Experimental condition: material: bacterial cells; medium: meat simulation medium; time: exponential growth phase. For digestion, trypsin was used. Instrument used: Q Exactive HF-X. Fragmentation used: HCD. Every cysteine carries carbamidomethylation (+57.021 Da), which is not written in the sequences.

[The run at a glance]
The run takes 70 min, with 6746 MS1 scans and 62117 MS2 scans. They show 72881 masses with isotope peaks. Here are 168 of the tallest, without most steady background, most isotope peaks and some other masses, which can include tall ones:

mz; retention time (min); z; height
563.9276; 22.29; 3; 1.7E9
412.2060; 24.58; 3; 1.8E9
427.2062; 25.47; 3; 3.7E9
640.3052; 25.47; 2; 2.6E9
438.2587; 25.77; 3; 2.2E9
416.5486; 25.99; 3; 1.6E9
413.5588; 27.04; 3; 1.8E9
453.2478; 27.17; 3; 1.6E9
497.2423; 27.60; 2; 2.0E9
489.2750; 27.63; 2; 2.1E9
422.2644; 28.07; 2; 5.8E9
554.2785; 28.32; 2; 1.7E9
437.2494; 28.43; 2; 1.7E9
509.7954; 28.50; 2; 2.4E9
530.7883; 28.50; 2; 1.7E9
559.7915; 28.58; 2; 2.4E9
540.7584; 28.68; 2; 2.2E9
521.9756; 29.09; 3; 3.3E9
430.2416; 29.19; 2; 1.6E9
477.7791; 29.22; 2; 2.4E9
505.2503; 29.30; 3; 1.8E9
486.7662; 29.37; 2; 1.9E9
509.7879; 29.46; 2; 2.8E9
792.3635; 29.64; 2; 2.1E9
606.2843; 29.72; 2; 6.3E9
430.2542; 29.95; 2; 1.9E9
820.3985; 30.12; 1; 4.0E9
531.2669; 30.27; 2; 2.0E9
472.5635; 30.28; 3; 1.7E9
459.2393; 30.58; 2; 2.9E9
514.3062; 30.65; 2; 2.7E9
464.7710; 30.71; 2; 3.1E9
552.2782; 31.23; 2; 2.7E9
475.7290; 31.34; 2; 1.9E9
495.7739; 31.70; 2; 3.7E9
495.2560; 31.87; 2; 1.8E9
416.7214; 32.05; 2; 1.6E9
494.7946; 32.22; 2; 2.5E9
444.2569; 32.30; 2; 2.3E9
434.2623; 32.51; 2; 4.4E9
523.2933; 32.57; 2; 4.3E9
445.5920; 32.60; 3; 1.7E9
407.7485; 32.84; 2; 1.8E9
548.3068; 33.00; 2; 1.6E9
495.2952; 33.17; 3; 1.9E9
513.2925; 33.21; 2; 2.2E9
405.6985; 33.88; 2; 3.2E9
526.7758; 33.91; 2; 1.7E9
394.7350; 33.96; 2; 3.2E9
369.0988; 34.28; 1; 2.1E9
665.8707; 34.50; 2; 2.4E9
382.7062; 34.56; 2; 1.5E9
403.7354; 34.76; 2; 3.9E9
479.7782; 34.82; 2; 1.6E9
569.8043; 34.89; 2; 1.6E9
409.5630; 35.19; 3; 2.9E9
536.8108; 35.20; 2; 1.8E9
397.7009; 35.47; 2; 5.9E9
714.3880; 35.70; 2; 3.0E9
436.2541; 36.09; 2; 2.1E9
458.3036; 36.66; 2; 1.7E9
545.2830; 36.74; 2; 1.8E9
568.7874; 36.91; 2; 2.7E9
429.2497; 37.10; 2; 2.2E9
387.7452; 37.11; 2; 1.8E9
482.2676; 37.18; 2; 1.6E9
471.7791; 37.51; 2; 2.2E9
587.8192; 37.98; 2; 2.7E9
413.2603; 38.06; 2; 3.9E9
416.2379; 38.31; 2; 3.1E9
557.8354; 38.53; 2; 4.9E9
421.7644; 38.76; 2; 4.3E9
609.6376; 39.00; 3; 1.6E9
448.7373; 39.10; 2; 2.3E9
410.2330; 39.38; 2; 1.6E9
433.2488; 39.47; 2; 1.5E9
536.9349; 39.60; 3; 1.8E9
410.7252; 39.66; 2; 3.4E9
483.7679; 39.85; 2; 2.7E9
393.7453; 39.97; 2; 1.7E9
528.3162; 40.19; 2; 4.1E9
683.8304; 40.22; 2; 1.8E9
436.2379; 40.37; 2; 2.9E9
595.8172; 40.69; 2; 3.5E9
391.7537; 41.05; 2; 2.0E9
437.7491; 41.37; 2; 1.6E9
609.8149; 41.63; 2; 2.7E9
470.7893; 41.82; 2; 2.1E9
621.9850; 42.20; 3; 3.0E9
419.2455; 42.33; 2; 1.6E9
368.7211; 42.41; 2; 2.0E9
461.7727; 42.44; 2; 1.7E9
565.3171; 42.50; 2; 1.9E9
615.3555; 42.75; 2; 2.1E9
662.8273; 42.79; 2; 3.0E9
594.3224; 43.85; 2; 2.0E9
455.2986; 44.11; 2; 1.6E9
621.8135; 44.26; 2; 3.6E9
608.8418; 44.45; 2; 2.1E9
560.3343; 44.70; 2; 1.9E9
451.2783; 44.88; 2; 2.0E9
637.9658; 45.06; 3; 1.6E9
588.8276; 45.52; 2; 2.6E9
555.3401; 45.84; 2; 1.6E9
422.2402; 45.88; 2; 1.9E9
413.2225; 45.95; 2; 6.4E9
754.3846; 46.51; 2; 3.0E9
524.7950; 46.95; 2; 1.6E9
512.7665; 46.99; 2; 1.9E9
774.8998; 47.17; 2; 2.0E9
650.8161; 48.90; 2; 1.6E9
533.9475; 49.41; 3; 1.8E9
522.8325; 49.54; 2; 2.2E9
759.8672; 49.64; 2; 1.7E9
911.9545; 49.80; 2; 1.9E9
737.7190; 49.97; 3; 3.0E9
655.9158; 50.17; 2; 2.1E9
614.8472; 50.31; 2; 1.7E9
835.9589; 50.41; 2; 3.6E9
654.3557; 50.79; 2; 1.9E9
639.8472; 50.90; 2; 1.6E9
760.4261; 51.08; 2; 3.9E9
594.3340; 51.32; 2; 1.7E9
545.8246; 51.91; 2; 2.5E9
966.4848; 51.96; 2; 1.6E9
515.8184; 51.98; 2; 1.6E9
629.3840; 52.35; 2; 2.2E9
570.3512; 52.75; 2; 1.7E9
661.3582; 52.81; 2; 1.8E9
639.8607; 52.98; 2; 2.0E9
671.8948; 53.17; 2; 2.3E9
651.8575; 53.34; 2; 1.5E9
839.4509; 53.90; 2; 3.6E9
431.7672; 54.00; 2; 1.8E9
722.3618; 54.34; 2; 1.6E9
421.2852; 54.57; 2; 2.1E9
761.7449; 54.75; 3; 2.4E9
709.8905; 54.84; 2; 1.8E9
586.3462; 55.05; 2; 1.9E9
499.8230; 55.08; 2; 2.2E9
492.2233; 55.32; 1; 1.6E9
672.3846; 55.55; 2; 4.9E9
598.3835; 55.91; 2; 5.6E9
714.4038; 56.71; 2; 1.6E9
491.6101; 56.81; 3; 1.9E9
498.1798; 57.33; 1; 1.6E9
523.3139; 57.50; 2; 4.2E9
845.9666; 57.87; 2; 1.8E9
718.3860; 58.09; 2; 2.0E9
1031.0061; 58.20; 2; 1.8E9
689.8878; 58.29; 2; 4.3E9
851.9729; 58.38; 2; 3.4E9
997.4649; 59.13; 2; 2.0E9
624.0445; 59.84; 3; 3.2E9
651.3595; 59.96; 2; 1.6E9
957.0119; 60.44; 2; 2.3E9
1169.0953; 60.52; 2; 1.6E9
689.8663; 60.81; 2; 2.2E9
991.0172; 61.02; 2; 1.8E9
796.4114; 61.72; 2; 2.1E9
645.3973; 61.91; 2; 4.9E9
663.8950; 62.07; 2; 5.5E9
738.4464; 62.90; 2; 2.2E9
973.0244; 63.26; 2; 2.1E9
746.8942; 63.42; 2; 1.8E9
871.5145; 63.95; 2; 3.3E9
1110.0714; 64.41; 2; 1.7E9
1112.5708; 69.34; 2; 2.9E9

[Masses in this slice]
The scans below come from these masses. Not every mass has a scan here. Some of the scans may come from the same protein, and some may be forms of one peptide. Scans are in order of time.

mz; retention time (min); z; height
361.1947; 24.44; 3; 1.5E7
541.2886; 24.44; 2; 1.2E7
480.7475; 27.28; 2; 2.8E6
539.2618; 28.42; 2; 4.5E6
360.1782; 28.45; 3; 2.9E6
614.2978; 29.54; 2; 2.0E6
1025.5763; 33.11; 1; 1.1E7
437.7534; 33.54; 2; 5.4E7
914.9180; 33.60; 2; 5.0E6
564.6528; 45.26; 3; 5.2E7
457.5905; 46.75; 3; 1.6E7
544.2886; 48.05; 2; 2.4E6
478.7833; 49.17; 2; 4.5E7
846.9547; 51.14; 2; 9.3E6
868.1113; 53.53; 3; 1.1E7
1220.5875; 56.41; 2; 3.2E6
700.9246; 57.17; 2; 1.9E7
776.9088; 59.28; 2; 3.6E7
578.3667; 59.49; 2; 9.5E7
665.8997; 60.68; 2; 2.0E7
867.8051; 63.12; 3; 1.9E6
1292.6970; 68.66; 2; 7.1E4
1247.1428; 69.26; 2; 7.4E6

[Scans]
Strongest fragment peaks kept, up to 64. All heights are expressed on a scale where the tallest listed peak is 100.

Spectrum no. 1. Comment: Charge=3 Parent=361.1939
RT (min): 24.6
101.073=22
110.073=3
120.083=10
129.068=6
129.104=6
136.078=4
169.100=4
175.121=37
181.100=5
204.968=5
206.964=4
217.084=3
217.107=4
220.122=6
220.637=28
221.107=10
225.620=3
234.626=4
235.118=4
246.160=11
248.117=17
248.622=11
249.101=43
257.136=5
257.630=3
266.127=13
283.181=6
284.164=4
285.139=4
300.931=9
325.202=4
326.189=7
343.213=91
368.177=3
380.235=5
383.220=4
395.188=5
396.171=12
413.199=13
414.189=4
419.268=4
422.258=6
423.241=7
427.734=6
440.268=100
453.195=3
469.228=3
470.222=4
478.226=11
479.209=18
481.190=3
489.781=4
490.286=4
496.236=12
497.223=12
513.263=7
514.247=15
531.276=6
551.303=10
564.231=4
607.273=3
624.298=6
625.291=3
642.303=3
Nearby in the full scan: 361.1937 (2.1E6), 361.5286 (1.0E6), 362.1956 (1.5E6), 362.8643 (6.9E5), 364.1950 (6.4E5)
Ranking:
1. QHFTQPPAR, probability 0.99
From: DNA topoisomerase 1 (topA, A0A5F0MYL4)
Peak labels:
- y4, 440.268
- y3, 343.213
- b2-NH3, 249.101
- y1, 175.121
- y4 2+, 220.637
- a1, 101.073
- b2-H2O, 248.117
- b4, 514.247
- b3, 413.199
- b2, 266.127
- b4-H2O, 496.236
- b4-NH3, 497.223
- b3-NH3, 396.171
- b4-H2O 2+, 248.622
- y2, 246.160
- imm. F, 120.083
- y5-NH3, 551.303
- y3-NH3, 326.189
- y4-NH3, 423.241
- b5-H2O, 624.298
- y4-H2O, 422.258
- b3-H2O, 395.188
- y3-H2O, 325.202
- internal-PA, 169.100
- internal-HF, 285.139
- b4 2+, 257.630
- imm. H, 110.073
- b5, 642.303

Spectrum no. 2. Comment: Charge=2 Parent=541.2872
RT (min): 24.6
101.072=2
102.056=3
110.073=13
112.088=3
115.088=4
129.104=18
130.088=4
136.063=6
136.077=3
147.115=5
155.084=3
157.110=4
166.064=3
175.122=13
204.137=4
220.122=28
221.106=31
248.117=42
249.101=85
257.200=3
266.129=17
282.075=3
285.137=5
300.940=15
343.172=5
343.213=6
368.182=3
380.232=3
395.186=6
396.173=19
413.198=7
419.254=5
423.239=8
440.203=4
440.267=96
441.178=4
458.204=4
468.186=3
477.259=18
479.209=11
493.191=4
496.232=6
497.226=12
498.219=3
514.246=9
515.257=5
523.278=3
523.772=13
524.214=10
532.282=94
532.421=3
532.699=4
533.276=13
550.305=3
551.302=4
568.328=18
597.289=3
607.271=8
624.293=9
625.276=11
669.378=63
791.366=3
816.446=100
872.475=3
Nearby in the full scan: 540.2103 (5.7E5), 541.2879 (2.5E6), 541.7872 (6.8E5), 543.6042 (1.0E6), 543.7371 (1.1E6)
Same neutral mass as scan 1, in a different charge state and at about the same time. Shared peaks include that scan's b2, b3, b4, y1, y3 and y4.
Ranking:
1. QHFTQPPAR, probability 0.99
From: DNA topoisomerase 1 (topA, A0A5F0MYL4)
Peak labels:
- y7, 816.446
- y4, 440.267
- parent-H2O 2+, 532.282
- b2-NH3, 249.101
- y6, 669.378
- b2-H2O, 248.117
- b3-NH3, 396.173
- y8 2+, 477.259
- y5, 568.328
- b2, 266.129
- imm. H, 110.073
- y1, 175.122
- b4-NH3, 497.226
- b5-NH3, 625.276
- b5-H2O, 624.293
- b4, 514.246
- y4-NH3, 423.239
- b3, 413.198
- y3, 343.213
- b4-H2O, 496.232
- b3-H2O, 395.186
- internal-HF, 285.137
- y1-H2O, 157.110
- y5-NH3, 551.302
- imm. R-NH3, 112.088
- a1, 101.072

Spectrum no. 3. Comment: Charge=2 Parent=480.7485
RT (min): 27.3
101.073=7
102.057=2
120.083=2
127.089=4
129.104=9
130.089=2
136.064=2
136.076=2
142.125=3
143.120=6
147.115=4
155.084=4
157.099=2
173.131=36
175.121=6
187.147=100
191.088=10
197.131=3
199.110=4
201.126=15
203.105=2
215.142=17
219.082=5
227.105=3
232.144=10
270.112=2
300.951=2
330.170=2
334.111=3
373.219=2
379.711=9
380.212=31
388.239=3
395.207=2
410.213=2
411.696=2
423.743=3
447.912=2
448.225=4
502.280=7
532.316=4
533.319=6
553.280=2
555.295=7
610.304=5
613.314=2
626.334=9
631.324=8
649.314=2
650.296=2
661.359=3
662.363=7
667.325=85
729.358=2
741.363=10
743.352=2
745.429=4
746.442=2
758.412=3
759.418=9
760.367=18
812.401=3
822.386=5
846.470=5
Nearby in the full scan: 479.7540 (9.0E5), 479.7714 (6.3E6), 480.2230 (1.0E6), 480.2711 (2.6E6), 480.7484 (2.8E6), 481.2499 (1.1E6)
Ranking:
1. SLEENGVGR, probability 0.99
From: DNA topoisomerase 1 (topA, A0A5F0MYL4)
Peak labels:
- a2, 173.131
- y7, 760.367
- b2, 201.126
- y2, 232.144
- y6, 631.324
- y5, 502.280
- y1, 175.121
- y4, 388.239
- b7, 729.358
- y6-H2O, 613.314
- imm. E, 102.057
- b3, 330.170

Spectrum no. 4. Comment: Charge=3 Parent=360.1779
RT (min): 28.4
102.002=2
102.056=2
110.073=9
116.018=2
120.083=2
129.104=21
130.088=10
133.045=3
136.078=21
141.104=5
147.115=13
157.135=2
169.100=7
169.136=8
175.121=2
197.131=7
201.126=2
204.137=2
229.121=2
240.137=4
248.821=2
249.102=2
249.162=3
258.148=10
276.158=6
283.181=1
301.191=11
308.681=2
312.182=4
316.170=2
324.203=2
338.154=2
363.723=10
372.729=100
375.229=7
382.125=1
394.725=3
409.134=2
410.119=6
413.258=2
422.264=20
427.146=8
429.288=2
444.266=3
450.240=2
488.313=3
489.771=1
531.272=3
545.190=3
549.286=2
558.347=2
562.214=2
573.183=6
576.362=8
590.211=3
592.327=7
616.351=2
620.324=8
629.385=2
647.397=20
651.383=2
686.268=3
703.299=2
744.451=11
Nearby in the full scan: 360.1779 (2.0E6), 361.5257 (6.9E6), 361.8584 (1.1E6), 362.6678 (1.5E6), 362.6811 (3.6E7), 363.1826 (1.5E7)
Ranking:
1. CEHYLVEK as its M+1 isotope, probability 0.99
From: DNA topoisomerase 1 (topA, A0A5F0MYL4)
Peak labels:
- imm. Y, 136.078
- y1-H2O, 129.104
- y1, 147.115
- y1-NH3, 130.088
- y2-H2O, 258.148
- imm. H, 110.073
- b3, 427.146
- y3, 375.229
- y2, 276.158
- y4, 488.313
- b4, 590.211
- a1, 133.045
- y6 2+, 394.725
- y5, 651.383
- y7-H2O 2+, 450.240
- imm. E, 102.056
- b5, 703.299
- b3-H2O, 409.134
- a4, 562.214

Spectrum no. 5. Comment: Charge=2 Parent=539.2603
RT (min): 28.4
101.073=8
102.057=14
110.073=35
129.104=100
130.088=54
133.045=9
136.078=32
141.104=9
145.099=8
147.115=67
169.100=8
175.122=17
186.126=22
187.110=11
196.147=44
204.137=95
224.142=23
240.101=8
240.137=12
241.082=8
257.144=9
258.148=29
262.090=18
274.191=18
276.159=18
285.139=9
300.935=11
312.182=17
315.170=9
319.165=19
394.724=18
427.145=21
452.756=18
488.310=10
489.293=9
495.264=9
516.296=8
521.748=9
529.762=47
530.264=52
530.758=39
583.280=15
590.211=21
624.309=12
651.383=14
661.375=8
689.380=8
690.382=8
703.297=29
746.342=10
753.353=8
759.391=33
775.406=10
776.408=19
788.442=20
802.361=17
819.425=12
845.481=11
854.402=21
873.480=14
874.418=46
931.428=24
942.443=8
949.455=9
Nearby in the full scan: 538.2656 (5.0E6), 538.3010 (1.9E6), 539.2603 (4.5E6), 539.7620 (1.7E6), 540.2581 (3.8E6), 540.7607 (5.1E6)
Ranking:
1. CEHYLVEK, probability 0.90
From: DNA topoisomerase 1 (topA, A0A5F0MYL4)
Peak labels:
- y1-H2O, 129.104
- y1, 147.115
- y1-NH3, 130.088
- imm. H, 110.073
- imm. Y, 136.078
- y2-H2O, 258.148
- b5, 703.297
- b3, 427.145
- b4, 590.211
- y6, 788.442
- y2, 276.159
- y6 2+, 394.724
- a2, 262.090
- b6, 802.361
- y5, 651.383
- imm. E, 102.057
- y4, 488.310
- a1, 133.045

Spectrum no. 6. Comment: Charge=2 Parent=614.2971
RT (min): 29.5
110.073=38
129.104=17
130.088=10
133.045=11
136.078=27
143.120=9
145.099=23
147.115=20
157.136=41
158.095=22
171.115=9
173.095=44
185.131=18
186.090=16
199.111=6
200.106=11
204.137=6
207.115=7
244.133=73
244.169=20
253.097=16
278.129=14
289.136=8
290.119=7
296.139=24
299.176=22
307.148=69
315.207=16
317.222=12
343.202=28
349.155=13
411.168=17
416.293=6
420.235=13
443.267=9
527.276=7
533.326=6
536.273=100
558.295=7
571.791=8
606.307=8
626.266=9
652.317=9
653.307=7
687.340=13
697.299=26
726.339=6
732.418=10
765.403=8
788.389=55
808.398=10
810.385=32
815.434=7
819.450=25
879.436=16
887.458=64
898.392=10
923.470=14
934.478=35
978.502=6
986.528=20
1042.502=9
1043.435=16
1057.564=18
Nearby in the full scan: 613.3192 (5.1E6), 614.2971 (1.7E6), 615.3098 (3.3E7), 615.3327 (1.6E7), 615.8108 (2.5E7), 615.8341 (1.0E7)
Ranking:
1. NAYADSM[Oxidation]QIAK, probability 0.90
From: Nucleoside 2-deoxyribosyltransferase (CKN69_07070, A0A7Z8G4I3)
Peak labels:
- imm. Y, 136.078
- a2, 158.095
- y1, 147.115
- y1-H2O, 129.104
- b2, 186.090
- y8, 879.436
- b3, 349.155
- y7, 808.398
- y1-NH3, 130.088
- y9, 1042.502
- y8-CH4SO, 815.434
- y9-CH4SO, 978.502

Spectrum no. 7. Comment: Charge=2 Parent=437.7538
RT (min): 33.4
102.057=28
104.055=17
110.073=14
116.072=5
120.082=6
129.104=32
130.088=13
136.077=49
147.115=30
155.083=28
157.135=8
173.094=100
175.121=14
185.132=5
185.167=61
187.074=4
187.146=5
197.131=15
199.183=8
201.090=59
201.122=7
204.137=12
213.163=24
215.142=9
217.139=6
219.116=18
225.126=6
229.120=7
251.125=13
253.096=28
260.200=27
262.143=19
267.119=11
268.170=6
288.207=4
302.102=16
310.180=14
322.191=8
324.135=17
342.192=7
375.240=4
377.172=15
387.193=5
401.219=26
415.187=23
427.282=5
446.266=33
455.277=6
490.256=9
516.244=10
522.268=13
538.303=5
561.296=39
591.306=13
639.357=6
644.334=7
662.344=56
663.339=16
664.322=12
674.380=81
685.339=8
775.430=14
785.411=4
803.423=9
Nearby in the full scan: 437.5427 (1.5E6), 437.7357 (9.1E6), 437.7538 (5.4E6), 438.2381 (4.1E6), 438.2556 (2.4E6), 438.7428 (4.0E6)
Ranking:
1. VLATIDDK, probability 0.99
From: Pyridoxal 5'-phosphate synthase subunit PdxT (pdxT, A0A5F0MVI6)
Peak labels:
- a2, 185.167
- y6, 662.344
- y1-H2O, 129.104
- y1, 147.115
- b2, 213.163
- y2, 262.143
- y3, 377.172
- y7, 775.430
- y1-NH3, 130.088
- y5, 591.306
- y4, 490.256
- y6-H2O, 644.334

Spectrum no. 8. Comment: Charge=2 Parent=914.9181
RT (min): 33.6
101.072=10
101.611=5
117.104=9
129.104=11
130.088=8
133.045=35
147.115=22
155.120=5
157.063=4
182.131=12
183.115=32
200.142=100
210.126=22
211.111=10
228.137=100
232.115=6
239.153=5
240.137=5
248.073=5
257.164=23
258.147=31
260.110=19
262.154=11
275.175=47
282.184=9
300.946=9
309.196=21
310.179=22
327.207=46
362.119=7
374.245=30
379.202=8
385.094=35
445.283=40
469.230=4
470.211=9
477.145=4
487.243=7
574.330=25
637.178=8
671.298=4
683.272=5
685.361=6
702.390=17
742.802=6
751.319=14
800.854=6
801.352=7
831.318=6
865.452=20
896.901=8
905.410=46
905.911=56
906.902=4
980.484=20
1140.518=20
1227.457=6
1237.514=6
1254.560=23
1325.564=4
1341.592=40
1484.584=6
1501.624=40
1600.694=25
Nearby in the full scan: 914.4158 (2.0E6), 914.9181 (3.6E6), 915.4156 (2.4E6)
Ranking:
1. QVVCSNCDYQEAVQK as its M+1 isotope, probability 0.99
From: DNA topoisomerase 1 (topA, A0A5F0MYL4)
Peak labels:
- b2, 228.137
- a2, 200.142
- parent-NH3 2+, 905.911
- y2, 275.175
- parent-H2O 2+, 905.410
- b3, 327.207
- y12, 1501.624
- y11, 1341.592
- y4, 445.283
- imm. C(cam), 133.045
- y2-NH3, 258.147
- y3, 374.245
- y13, 1600.694
- y5, 574.330
- y2-H2O, 257.164
- y10, 1254.560
- y1, 147.115
- b2-H2O, 210.126
- b3-NH3, 310.179
- b3-H2O, 309.196
- y8, 980.484
- y9, 1140.518
- y7, 865.452
- internal-VC, 260.110
- y6, 702.390
- y12 2+, 751.319
- y1-H2O, 129.104
- b2-NH3, 211.111
- a1, 101.072
- b4-NH3, 470.211
- y1-NH3, 130.088
- internal-CSN, 362.119
- b4, 487.243
- y13 2+ 13C, 801.352
- y6-NH3, 685.361
- b7-NH3, 831.318
- internal-VC-CO, 232.115
- y13 2+, 800.854
- y12-NH3 2+, 742.802
- internal-CS, 248.073
- b4-H2O, 469.230
- internal-SNCD, 477.145
- y11 2+, 671.298

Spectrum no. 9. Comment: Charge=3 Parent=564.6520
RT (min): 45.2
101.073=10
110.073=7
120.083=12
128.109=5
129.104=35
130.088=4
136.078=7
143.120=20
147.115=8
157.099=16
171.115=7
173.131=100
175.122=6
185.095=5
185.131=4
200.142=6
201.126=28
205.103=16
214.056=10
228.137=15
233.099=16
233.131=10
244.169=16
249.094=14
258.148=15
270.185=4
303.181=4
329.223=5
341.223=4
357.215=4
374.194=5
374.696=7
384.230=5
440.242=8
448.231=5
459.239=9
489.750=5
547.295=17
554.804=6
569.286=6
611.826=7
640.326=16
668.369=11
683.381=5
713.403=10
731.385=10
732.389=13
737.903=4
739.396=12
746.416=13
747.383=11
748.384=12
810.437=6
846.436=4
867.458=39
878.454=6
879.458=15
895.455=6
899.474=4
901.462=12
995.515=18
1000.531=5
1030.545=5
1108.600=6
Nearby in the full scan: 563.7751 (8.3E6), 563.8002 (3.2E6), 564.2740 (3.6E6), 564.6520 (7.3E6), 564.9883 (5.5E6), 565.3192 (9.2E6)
Ranking:
1. TVGVLNLQGAVAEHQR, probability 0.99
From: Pyridoxal 5'-phosphate synthase subunit PdxT (pdxT, A0A5F0MVI6)
Peak labels:
- a2, 173.131
- y8, 867.458
- internal-VG-CO, 129.104
- b2, 201.126
- internal-AV-CO, 143.120
- y9, 995.515
- internal-VG, 157.099
- y5, 640.326
- b3, 258.148
- internal-LN, 228.137
- y14 2+, 746.416
- y6, 739.396
- y12 2+, 668.369
- imm. Q, 101.073
- y3, 440.242
- y11 2+, 611.826
- imm. H, 110.073
- internal-AV, 171.115
- y7, 810.437
- y4, 569.286
- y10, 1108.600
- y10 2+, 554.804
- internal-LN-CO, 200.142
- y1, 175.122
- internal-GVLN, 384.230
- y9-NH3 2+, 489.750
- a4, 329.223
- y2, 303.181
- internal-GVL, 270.185
- b4, 357.215
- internal-LNL, 341.223
- y14-NH3 2+, 737.903

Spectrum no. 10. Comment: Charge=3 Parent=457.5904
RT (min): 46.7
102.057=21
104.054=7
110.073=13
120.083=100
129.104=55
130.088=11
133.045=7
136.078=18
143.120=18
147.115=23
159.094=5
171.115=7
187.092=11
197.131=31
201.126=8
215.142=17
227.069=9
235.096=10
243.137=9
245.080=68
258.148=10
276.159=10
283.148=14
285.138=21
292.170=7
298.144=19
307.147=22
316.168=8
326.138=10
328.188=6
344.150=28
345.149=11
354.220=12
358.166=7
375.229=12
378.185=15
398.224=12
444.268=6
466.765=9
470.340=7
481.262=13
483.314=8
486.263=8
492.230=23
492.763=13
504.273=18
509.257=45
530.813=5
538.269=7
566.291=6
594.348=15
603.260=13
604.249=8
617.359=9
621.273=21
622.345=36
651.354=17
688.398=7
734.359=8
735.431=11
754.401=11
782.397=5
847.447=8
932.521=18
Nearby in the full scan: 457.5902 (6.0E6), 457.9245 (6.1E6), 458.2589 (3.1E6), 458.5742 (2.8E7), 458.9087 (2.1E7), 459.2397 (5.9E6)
Ranking:
1. FYKPFAIEVEK, probability 0.99
From: DNA topoisomerase 1 (topA, A0A5F0MYL4)
Peak labels:
- imm. F, 120.083
- y1-H2O, 129.104
- y1, 147.115
- imm. E, 102.057
- y8, 932.521
- y4, 504.273
- imm. Y, 136.078
- a2, 283.148
- y3, 375.229
- b6, 754.401
- y1-NH3, 130.088
- y2-H2O, 258.148
- y2, 276.159
- y5, 617.359
- y8 2+, 466.765
- internal-PFA, 316.168
- y4-H2O, 486.263
- y6, 688.398
- internal-EVE, 358.166
- internal-KPFA, 444.268
- y9 2+, 530.813
Likely also present: ELFHIIENACK/3 at m/z 458.57, with b2 243.137, y2 307.147, y3 378.185, y4 492.230, y5 621.273, y6 734.359, y7 847.447

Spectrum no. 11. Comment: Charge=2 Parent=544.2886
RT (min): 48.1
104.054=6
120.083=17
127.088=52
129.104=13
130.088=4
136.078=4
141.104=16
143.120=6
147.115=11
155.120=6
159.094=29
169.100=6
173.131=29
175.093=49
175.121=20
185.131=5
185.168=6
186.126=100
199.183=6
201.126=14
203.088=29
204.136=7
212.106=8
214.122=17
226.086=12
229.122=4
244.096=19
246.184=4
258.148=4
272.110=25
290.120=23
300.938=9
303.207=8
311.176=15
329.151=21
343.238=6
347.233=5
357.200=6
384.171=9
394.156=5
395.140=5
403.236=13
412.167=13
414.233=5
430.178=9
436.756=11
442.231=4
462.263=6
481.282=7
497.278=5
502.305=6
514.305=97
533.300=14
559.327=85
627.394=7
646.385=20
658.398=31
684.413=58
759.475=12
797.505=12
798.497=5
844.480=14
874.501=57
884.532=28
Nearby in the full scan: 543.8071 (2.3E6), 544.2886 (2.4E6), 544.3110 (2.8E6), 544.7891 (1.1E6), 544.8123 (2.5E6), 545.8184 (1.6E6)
Ranking:
1. ENWVGVIDR, probability 0.99
From: DNA topoisomerase 1 (topA, A0A5F0MYL4)
Peak labels:
- y5, 559.327
- y6, 658.398
- imm. W, 159.094
- y1, 175.121
- b2, 244.096
- y7, 844.480
- y3, 403.236
- b3-H2O, 412.167
- b2-H2O, 226.086
- b3, 430.178
- y4, 502.305
- y7-NH3 2+, 414.233
Likely also present: AMSIGIPNVGK/2 at m/z 543.81, with y1 147.115, b2 203.088, y2 204.136, b3 290.120, y3 303.207, y5 514.305, y6 627.394, y7 684.413, y8 797.505, y9 884.532

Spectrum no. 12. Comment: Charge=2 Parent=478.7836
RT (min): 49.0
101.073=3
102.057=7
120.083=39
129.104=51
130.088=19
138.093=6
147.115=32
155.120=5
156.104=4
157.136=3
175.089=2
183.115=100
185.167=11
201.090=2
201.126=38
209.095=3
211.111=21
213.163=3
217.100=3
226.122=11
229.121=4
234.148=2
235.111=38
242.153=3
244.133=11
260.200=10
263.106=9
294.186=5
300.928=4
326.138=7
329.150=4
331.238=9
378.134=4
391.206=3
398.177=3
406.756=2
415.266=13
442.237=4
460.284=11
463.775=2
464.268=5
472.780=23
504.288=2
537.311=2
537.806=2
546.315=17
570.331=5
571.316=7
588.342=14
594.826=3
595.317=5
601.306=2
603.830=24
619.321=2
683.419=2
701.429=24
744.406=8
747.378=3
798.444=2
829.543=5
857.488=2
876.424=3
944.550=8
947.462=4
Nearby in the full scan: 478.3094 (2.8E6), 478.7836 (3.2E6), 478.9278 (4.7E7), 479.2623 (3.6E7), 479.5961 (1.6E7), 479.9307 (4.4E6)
Ranking:
1. VLSYFLSK, probability 0.95
From: Pyridoxal 5'-phosphate synthase subunit PdxT (pdxT, A0A5F0MVI6)
Peak labels:
- y1-H2O, 129.104
- imm. F, 120.083
- y1, 147.115
- y1-NH3, 130.088
- a2, 185.167
- y6, 744.406
- b2, 213.163
- y7, 857.488
- y2, 234.148

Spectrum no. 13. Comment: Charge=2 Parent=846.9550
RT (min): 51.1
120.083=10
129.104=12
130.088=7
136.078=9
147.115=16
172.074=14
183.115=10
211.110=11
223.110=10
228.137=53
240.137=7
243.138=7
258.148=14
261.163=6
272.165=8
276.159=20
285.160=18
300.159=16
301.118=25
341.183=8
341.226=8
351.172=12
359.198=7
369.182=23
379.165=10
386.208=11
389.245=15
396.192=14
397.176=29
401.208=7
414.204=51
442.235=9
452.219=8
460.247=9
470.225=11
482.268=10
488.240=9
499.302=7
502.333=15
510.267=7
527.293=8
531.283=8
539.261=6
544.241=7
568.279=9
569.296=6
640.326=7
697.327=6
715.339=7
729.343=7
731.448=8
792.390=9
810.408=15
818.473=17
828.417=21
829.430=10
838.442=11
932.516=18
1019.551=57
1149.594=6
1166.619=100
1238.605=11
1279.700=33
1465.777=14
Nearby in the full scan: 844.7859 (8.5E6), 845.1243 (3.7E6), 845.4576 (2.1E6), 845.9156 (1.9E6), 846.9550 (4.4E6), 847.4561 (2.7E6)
Ranking:
1. LNGEIFSNSTQLIEK, probability 0.99
From: Nucleoside 2-deoxyribosyltransferase (CKN69_07070, A0A7Z8G4I3)
Peak labels:
- y10, 1166.619
- y9, 1019.551
- b2, 228.137
- b4, 414.204
- y11, 1279.700
- b4-NH3, 397.176
- internal-NGE, 301.118
- y2, 276.159
- y8, 932.516
- b3, 285.160
- y7, 818.473
- internal-GEI, 300.159
- y1, 147.115
- y3, 389.245
- y4, 502.333
- internal-NG, 172.074
- y13, 1465.777
- y2-H2O, 258.148
- b4-H2O, 396.192
- y1-H2O, 129.104
- parent-NH3 2+, 838.442
- a4, 386.208
- b2-NH3, 211.110
- imm. F, 120.083
- b5, 527.293
- internal-EI, 243.138
- b5-NH3, 510.267
- y1-NH3, 130.088
- internal-IF, 261.163
- y10-NH3, 1149.594

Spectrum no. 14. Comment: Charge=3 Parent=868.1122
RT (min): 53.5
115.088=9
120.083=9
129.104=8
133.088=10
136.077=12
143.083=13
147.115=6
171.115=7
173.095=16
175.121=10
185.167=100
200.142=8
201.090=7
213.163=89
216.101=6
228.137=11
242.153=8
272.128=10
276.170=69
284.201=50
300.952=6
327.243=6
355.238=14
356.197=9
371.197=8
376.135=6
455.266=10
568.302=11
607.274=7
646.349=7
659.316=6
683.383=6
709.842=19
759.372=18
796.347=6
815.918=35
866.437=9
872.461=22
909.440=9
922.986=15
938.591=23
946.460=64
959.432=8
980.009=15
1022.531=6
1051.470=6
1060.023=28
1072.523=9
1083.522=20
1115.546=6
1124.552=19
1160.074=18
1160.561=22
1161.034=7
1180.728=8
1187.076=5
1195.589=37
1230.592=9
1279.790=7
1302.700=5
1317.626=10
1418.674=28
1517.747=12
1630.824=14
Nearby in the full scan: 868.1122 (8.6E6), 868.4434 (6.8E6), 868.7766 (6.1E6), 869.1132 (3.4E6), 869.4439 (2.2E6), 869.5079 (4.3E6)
Ranking:
1. IVAAECNTILVTSFHPELSEDTR, probability 0.99
From: Pyridoxal 5'-phosphate synthase subunit PdxT (pdxT, A0A5F0MVI6)
Peak labels:
- a2, 185.167
- b2, 213.163
- y2, 276.170
- y8, 946.460
- b3, 284.201
- y21 2+, 1195.589
- y14 2+, 815.918
- y18 2+, 1060.023
- y12, 1418.674
- y15 2+, 872.461
- y9, 1083.522
- y19 2+, 1124.552
- y12 2+, 709.842
- y13 2+, 759.372
- y20 2+, 1160.074
- internal-AE-CO, 173.095
- y17 2+, 980.009
- y16 2+, 922.986
- y14, 1630.824
- b4, 355.238
- internal-AA, 143.083
- y13, 1517.747
- internal-AAE, 272.128
- y1, 175.121
- y11, 1317.626
- y10, 1230.592
- imm. F, 120.083
- internal-AA-CO, 115.088
- internal-VAAE, 371.197
- internal-VAA, 242.153
- internal-VA, 171.115
- internal-AE, 201.090
- y5, 607.274
- internal-CNT, 376.135
- a4, 327.243
- y19-H2O 2+, 1115.546
- y11 2+, 659.316
- internal-NT, 216.101
- y21-NH3 2+, 1187.076

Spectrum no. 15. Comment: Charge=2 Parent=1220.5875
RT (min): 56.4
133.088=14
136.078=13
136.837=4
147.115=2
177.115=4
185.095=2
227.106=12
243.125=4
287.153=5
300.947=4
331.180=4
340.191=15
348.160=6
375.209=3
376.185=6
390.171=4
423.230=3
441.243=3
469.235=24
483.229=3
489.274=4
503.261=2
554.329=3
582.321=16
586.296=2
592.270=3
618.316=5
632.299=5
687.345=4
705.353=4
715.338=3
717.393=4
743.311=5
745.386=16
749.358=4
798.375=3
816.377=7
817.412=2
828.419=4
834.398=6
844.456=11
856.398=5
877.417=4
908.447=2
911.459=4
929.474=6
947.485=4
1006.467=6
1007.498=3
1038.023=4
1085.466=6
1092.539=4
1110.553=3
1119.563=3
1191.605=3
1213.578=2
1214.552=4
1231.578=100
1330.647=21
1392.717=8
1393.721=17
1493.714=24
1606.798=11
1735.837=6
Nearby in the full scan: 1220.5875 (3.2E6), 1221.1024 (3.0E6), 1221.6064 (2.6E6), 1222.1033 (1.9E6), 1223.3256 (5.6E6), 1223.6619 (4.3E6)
Ranking:
1. TTYPELEIYVPQEQMEINDK, probability 0.90
From: Nucleoside 2-deoxyribosyltransferase (CKN69_07070, A0A7Z8G4I3)
Peak labels:
- y10, 1231.578
- internal-PELE, 469.235
- y12, 1493.714
- y11, 1330.647
- internal-PELEIY, 745.386
- internal-PELEI, 582.321
- internal-PEL, 340.191
- imm. Y, 136.078
- internal-PE, 227.106
- y13, 1606.798
- b3-H2O, 348.160
- b8-H2O, 929.474
- y3, 376.185
- y8, 1006.467
- b7, 834.398
- y14, 1735.837
- y5, 618.316
- internal-PQEQME, 743.311
- y6, 749.358
- b8, 947.485
- b6-H2O, 687.345
- y4, 489.274
- b6, 705.353
- y7, 877.417
- y17 2+, 1038.023
- internal-YPE, 390.171
- b9-H2O, 1092.539
- y10-NH3, 1214.552
- b10-H2O, 1191.605
- b5, 592.270
- internal-PQEQ, 483.229
- b9, 1110.553
- y1, 147.115
- y10-H2O, 1213.578
- b2-H2O, 185.095

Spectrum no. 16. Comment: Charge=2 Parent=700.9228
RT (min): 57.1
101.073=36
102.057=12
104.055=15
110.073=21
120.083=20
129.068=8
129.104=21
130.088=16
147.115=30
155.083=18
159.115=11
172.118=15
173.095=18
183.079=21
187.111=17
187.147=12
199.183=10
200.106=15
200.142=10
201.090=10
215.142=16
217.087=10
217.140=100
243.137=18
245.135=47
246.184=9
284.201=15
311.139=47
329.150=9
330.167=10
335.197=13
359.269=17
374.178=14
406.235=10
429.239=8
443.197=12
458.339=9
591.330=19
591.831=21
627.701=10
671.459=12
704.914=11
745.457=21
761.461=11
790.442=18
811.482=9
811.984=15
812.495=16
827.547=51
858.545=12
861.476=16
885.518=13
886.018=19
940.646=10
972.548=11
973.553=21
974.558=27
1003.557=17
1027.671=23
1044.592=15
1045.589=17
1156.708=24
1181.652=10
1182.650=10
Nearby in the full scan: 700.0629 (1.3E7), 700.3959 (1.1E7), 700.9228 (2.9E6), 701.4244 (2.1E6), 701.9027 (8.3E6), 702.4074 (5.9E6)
Ranking:
1. MLESLGVNVVLVK, probability 0.99
From: Pyridoxal 5'-phosphate synthase subunit PdxT (pdxT, A0A5F0MVI6)
Peak labels:
- a2, 217.140
- y8, 827.547
- b2, 245.135
- y1, 147.115
- y11, 1156.708
- y10, 1027.671
- y1-H2O, 129.104
- y3, 359.269
- y1-NH3, 130.088
- imm. M, 104.055
- b3, 374.178
- y6, 671.459
- imm. E, 102.057
- b4-H2O, 443.197
- y2, 246.184
- y4, 458.339
Likely also present: SVLELAGVADITSK/2 at m/z 701.90, with b2 187.111, y3 335.197, b4 429.239, y8 790.442, y9 861.476, y10 974.558

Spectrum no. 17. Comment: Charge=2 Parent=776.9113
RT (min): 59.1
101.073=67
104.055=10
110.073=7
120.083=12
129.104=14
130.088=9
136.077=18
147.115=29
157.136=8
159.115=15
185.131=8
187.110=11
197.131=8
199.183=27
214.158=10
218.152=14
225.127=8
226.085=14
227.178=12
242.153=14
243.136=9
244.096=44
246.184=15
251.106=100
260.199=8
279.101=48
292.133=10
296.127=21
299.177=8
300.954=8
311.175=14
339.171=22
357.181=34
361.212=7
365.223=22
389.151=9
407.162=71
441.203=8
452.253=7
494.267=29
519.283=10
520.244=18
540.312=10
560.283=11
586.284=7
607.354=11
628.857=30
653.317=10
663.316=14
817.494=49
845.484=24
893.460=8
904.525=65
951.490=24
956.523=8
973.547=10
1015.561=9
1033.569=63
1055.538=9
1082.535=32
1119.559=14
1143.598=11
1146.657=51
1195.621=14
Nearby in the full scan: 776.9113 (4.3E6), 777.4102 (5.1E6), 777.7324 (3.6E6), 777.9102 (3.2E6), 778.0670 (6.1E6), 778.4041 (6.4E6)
Ranking:
1. DYQLESPLIEFAK, probability 0.99
From: Pyridoxal 5'-phosphate synthase subunit PdxT (pdxT, A0A5F0MVI6)
Peak labels:
- a2, 251.106
- b3, 407.162
- imm. Q, 101.073
- y8, 904.525
- y9, 1033.569
- y10, 1146.657
- y7, 817.494
- b2, 279.101
- y11-H2O 2+, 628.857
- y1, 147.115
- y4, 494.267
- internal-LI-CO, 199.183
- y3, 365.223
- b4, 520.244
- imm. Y, 136.077
- y2, 218.152
- y1-H2O, 129.104
- internal-QL, 242.153
- internal-LI, 227.178
- imm. F, 120.083
- y5, 607.354
- internal-QL-CO, 214.158
- internal-YQ, 292.133
- y1-NH3, 130.088
- y9-H2O, 1015.561
- b3-H2O, 389.151
- internal-LE, 243.136
- internal-LE-H2O, 225.127

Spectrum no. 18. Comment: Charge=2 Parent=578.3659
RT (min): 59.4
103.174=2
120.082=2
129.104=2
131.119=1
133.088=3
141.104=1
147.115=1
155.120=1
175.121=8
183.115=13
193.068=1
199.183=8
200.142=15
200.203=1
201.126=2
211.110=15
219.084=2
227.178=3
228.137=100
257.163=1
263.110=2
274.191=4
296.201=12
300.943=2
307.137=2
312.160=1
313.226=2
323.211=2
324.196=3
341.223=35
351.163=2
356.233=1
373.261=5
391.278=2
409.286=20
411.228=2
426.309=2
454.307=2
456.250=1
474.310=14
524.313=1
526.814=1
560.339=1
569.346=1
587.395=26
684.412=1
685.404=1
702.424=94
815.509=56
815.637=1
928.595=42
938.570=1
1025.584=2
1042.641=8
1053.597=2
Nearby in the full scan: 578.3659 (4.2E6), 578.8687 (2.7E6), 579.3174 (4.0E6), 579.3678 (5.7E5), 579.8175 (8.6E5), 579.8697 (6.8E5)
Ranking:
1. LNLIDLTVVR, probability 0.99
From: Pyridoxal 5'-phosphate synthase subunit PdxT (pdxT, A0A5F0MVI6)
Peak labels:
- b2, 228.137
- y6, 702.424
- y7, 815.509
- y8, 928.595
- b3, 341.223
- y5, 587.395
- a2, 200.142
- b2-NH3, 211.110
- y4, 474.310
- internal-TV-H2O, 183.115
- y1, 175.121
- y9, 1042.641
- internal-LI-CO, 199.183
- y3, 373.261
- y2, 274.191
- internal-LI, 227.178
- b3-NH3, 324.196
- internal-TV, 201.126
- a3, 313.226
- b3-H2O, 323.211
- b4, 454.307
- y2-NH3, 257.163
- y6-H2O, 684.412
- internal-NLID, 456.250
- y6-NH3, 685.404
- y3-NH3, 356.233

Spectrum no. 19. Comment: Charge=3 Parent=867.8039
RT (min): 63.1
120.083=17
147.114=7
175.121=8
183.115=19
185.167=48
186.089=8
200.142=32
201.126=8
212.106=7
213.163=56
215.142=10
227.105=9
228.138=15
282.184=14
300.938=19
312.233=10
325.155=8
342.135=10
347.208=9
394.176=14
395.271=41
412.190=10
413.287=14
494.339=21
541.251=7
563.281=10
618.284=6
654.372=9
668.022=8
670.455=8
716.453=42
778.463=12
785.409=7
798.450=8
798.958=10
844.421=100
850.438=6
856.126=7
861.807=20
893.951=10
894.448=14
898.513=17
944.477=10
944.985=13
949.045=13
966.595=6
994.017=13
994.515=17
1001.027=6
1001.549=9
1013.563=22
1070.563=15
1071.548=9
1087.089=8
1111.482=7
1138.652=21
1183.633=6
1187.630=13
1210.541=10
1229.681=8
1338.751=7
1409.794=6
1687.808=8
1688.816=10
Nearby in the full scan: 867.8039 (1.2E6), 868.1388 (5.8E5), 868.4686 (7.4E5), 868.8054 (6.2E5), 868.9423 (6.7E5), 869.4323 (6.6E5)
Ranking:
1. QVNSFETSLSVASIGDHIPAIFIR, probability 0.99
From: Pyridoxal 5'-phosphate synthase subunit PdxT (pdxT, A0A5F0MVI6)
Peak labels:
- y6, 716.453
- internal-IPAI, 395.271
- a2, 200.142
- y19 2+, 1013.563
- y10, 1138.652
- parent-H2O 3+, 861.807
- y17 2+, 898.513
- imm. F, 120.083
- b2, 228.138
- internal-IPA, 282.184
- y22 2+, 1187.630
- y18 2+, 949.045
- b4-NH3, 412.190
- y15 2+ 13C, 798.958
- y20 2+, 1087.089
- y15 2+, 798.450
- b3-NH3, 325.155
- y1, 175.121
- y12, 1338.751
- y8, 966.595
- y13, 1409.794

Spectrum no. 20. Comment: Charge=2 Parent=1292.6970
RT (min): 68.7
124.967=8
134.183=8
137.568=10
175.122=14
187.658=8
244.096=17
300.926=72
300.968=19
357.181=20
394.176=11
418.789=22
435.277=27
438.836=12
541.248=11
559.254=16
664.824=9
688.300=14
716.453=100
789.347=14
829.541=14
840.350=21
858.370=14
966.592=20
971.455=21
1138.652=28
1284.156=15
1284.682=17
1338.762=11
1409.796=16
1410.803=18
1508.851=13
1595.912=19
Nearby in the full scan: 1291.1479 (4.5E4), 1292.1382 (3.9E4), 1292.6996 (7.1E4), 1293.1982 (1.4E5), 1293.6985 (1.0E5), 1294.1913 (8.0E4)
Compared with scan 19, this peptide measures about 17.01 Da lighter. Shared peaks include scan 19's y1, y6, y8, y10, y12 and y13.
Ranking:
1. [Gln->pyro-Glu]-QVNSFETSLSVASIGDHIPAIFIR, probability 0.99
From: Pyridoxal 5'-phosphate synthase subunit PdxT (pdxT, A0A5F0MVI6)
Peak labels:
- y6, 716.453
- y10, 1138.652
- y3, 435.277
- b9-H2O, 971.455
- y8, 966.592
- y15, 1595.912
- y13 13C, 1410.803
- b5, 559.254
- y13, 1409.796
- parent-NH3 2+, 1284.156
- b6, 688.300
- y1, 175.122
- b8-H2O, 858.370
- y7, 829.541
- b7, 789.347
- y14, 1508.851
- b4-H2O, 394.176
- b5-H2O, 541.248
- y12, 1338.762

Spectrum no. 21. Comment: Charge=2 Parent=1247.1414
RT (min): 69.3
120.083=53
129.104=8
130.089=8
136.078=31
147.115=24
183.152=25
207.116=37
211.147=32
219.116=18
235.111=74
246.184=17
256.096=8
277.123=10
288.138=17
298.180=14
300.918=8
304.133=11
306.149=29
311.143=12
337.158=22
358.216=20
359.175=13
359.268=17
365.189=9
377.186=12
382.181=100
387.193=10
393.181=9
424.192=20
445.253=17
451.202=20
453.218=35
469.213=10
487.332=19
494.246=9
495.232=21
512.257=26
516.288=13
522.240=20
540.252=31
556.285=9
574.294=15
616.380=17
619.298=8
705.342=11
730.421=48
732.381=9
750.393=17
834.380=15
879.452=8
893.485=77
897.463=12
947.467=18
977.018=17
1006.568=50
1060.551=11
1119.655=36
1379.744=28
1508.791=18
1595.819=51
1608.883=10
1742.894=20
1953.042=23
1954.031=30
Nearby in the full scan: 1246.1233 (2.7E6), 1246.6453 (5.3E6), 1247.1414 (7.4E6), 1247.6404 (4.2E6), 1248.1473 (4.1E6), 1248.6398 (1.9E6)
Ranking:
1. AYFASPLFSEMELLYNEQLVK as its M+1 isotope, probability 0.99
From: Nucleoside 2-deoxyribosyltransferase (CKN69_07070, A0A7Z8G4I3)
Peak labels:
- b3, 382.181
- y7, 893.485
- b2, 235.111
- imm. F, 120.083
- y13, 1595.819
- y8, 1006.568
- y6, 730.421
- a2, 207.116
- y9, 1119.655
- b4, 453.218
- internal-PL, 211.147
- b5, 540.252
- imm. Y, 136.078
- y16 13C, 1954.031
- internal-FAS, 306.149
- y11, 1379.744
- a5, 512.257
- internal-PL-CO, 183.152
- y1, 147.115
- y16, 1953.042
- internal-PLF, 358.216
- y14, 1742.894
- b5-H2O, 522.240
- y4, 487.332
- internal-FA, 219.116
- y12, 1508.791
- b7, 750.393
- internal-FAS-H2O, 288.138
- y3, 359.268
- y2, 246.184
- y16 2+, 977.018
- y5, 616.380
- internal-SPLF, 445.253
- internal-PLFSE, 574.294
- internal-SPL, 298.180
- b8, 897.463
- internal-YF, 311.143
- internal-PLFSEM, 705.342
- internal-YFAS, 469.213
- b7-H2O, 732.381
- y1-H2O, 129.104
- y1-NH3, 130.089
- b8-H2O, 879.452
- b6-H2O, 619.298

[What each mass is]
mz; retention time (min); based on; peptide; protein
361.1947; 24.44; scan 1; QHFTQPPAR; topA
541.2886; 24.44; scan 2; QHFTQPPAR; topA
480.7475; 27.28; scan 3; SLEENGVGR; topA
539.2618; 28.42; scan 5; CEHYLVEK; topA
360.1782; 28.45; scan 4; CEHYLVEK as its M+1 isotope; topA
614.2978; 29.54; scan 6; NAYADSM[Oxidation]QIAK; Nucleoside 2-deoxyribosyltransferase (A0A7Z8G4I3)
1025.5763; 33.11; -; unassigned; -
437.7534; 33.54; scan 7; VLATIDDK; pdxT
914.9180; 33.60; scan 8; QVVCSNCDYQEAVQK as its M+1 isotope; topA
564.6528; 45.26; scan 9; TVGVLNLQGAVAEHQR; pdxT
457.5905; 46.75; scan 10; FYKPFAIEVEK; topA
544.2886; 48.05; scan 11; ENWVGVIDR; topA
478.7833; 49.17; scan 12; VLSYFLSK; pdxT
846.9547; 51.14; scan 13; LNGEIFSNSTQLIEK; Nucleoside 2-deoxyribosyltransferase (A0A7Z8G4I3)
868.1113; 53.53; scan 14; IVAAECNTILVTSFHPELSEDTR; pdxT
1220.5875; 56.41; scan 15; TTYPELEIYVPQEQMEINDK; Nucleoside 2-deoxyribosyltransferase (A0A7Z8G4I3)
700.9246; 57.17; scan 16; MLESLGVNVVLVK; pdxT
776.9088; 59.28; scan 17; DYQLESPLIEFAK; pdxT
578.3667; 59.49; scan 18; LNLIDLTVVR; pdxT
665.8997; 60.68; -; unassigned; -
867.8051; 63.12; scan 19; QVNSFETSLSVASIGDHIPAIFIR; pdxT
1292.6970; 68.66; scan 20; [Gln->pyro-Glu]-QVNSFETSLSVASIGDHIPAIFIR; pdxT
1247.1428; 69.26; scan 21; AYFASPLFSEMELLYNEQLVK as its M+1 isotope; Nucleoside 2-deoxyribosyltransferase (A0A7Z8G4I3)

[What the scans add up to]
- Scans 1, 2, 3, 4, 5, 8, 10 and 11: 6 peptides of DNA topoisomerase 1 (topA, A0A5F0MYL4). These scans cover residues 452-460, 469-477, 542-561, 664-671 and 678-692 of its 692 residues.
- Scans 6, 13, 15 and 21: 4 peptides of Nucleoside 2-deoxyribosyltransferase (CKN69_07070, A0A7Z8G4I3). These scans cover residues 5-25, 29-59 and 140-154 of its 158 residues.
- Scans 7, 9, 12, 14, 16, 17, 18, 19 and 20: 8 peptides of Pyridoxal 5'-phosphate synthase subunit PdxT (pdxT, A0A5F0MVI6). These scans cover residues 3-31, 58-70, 98-107, 113-136 and 149-187 of its 187 residues.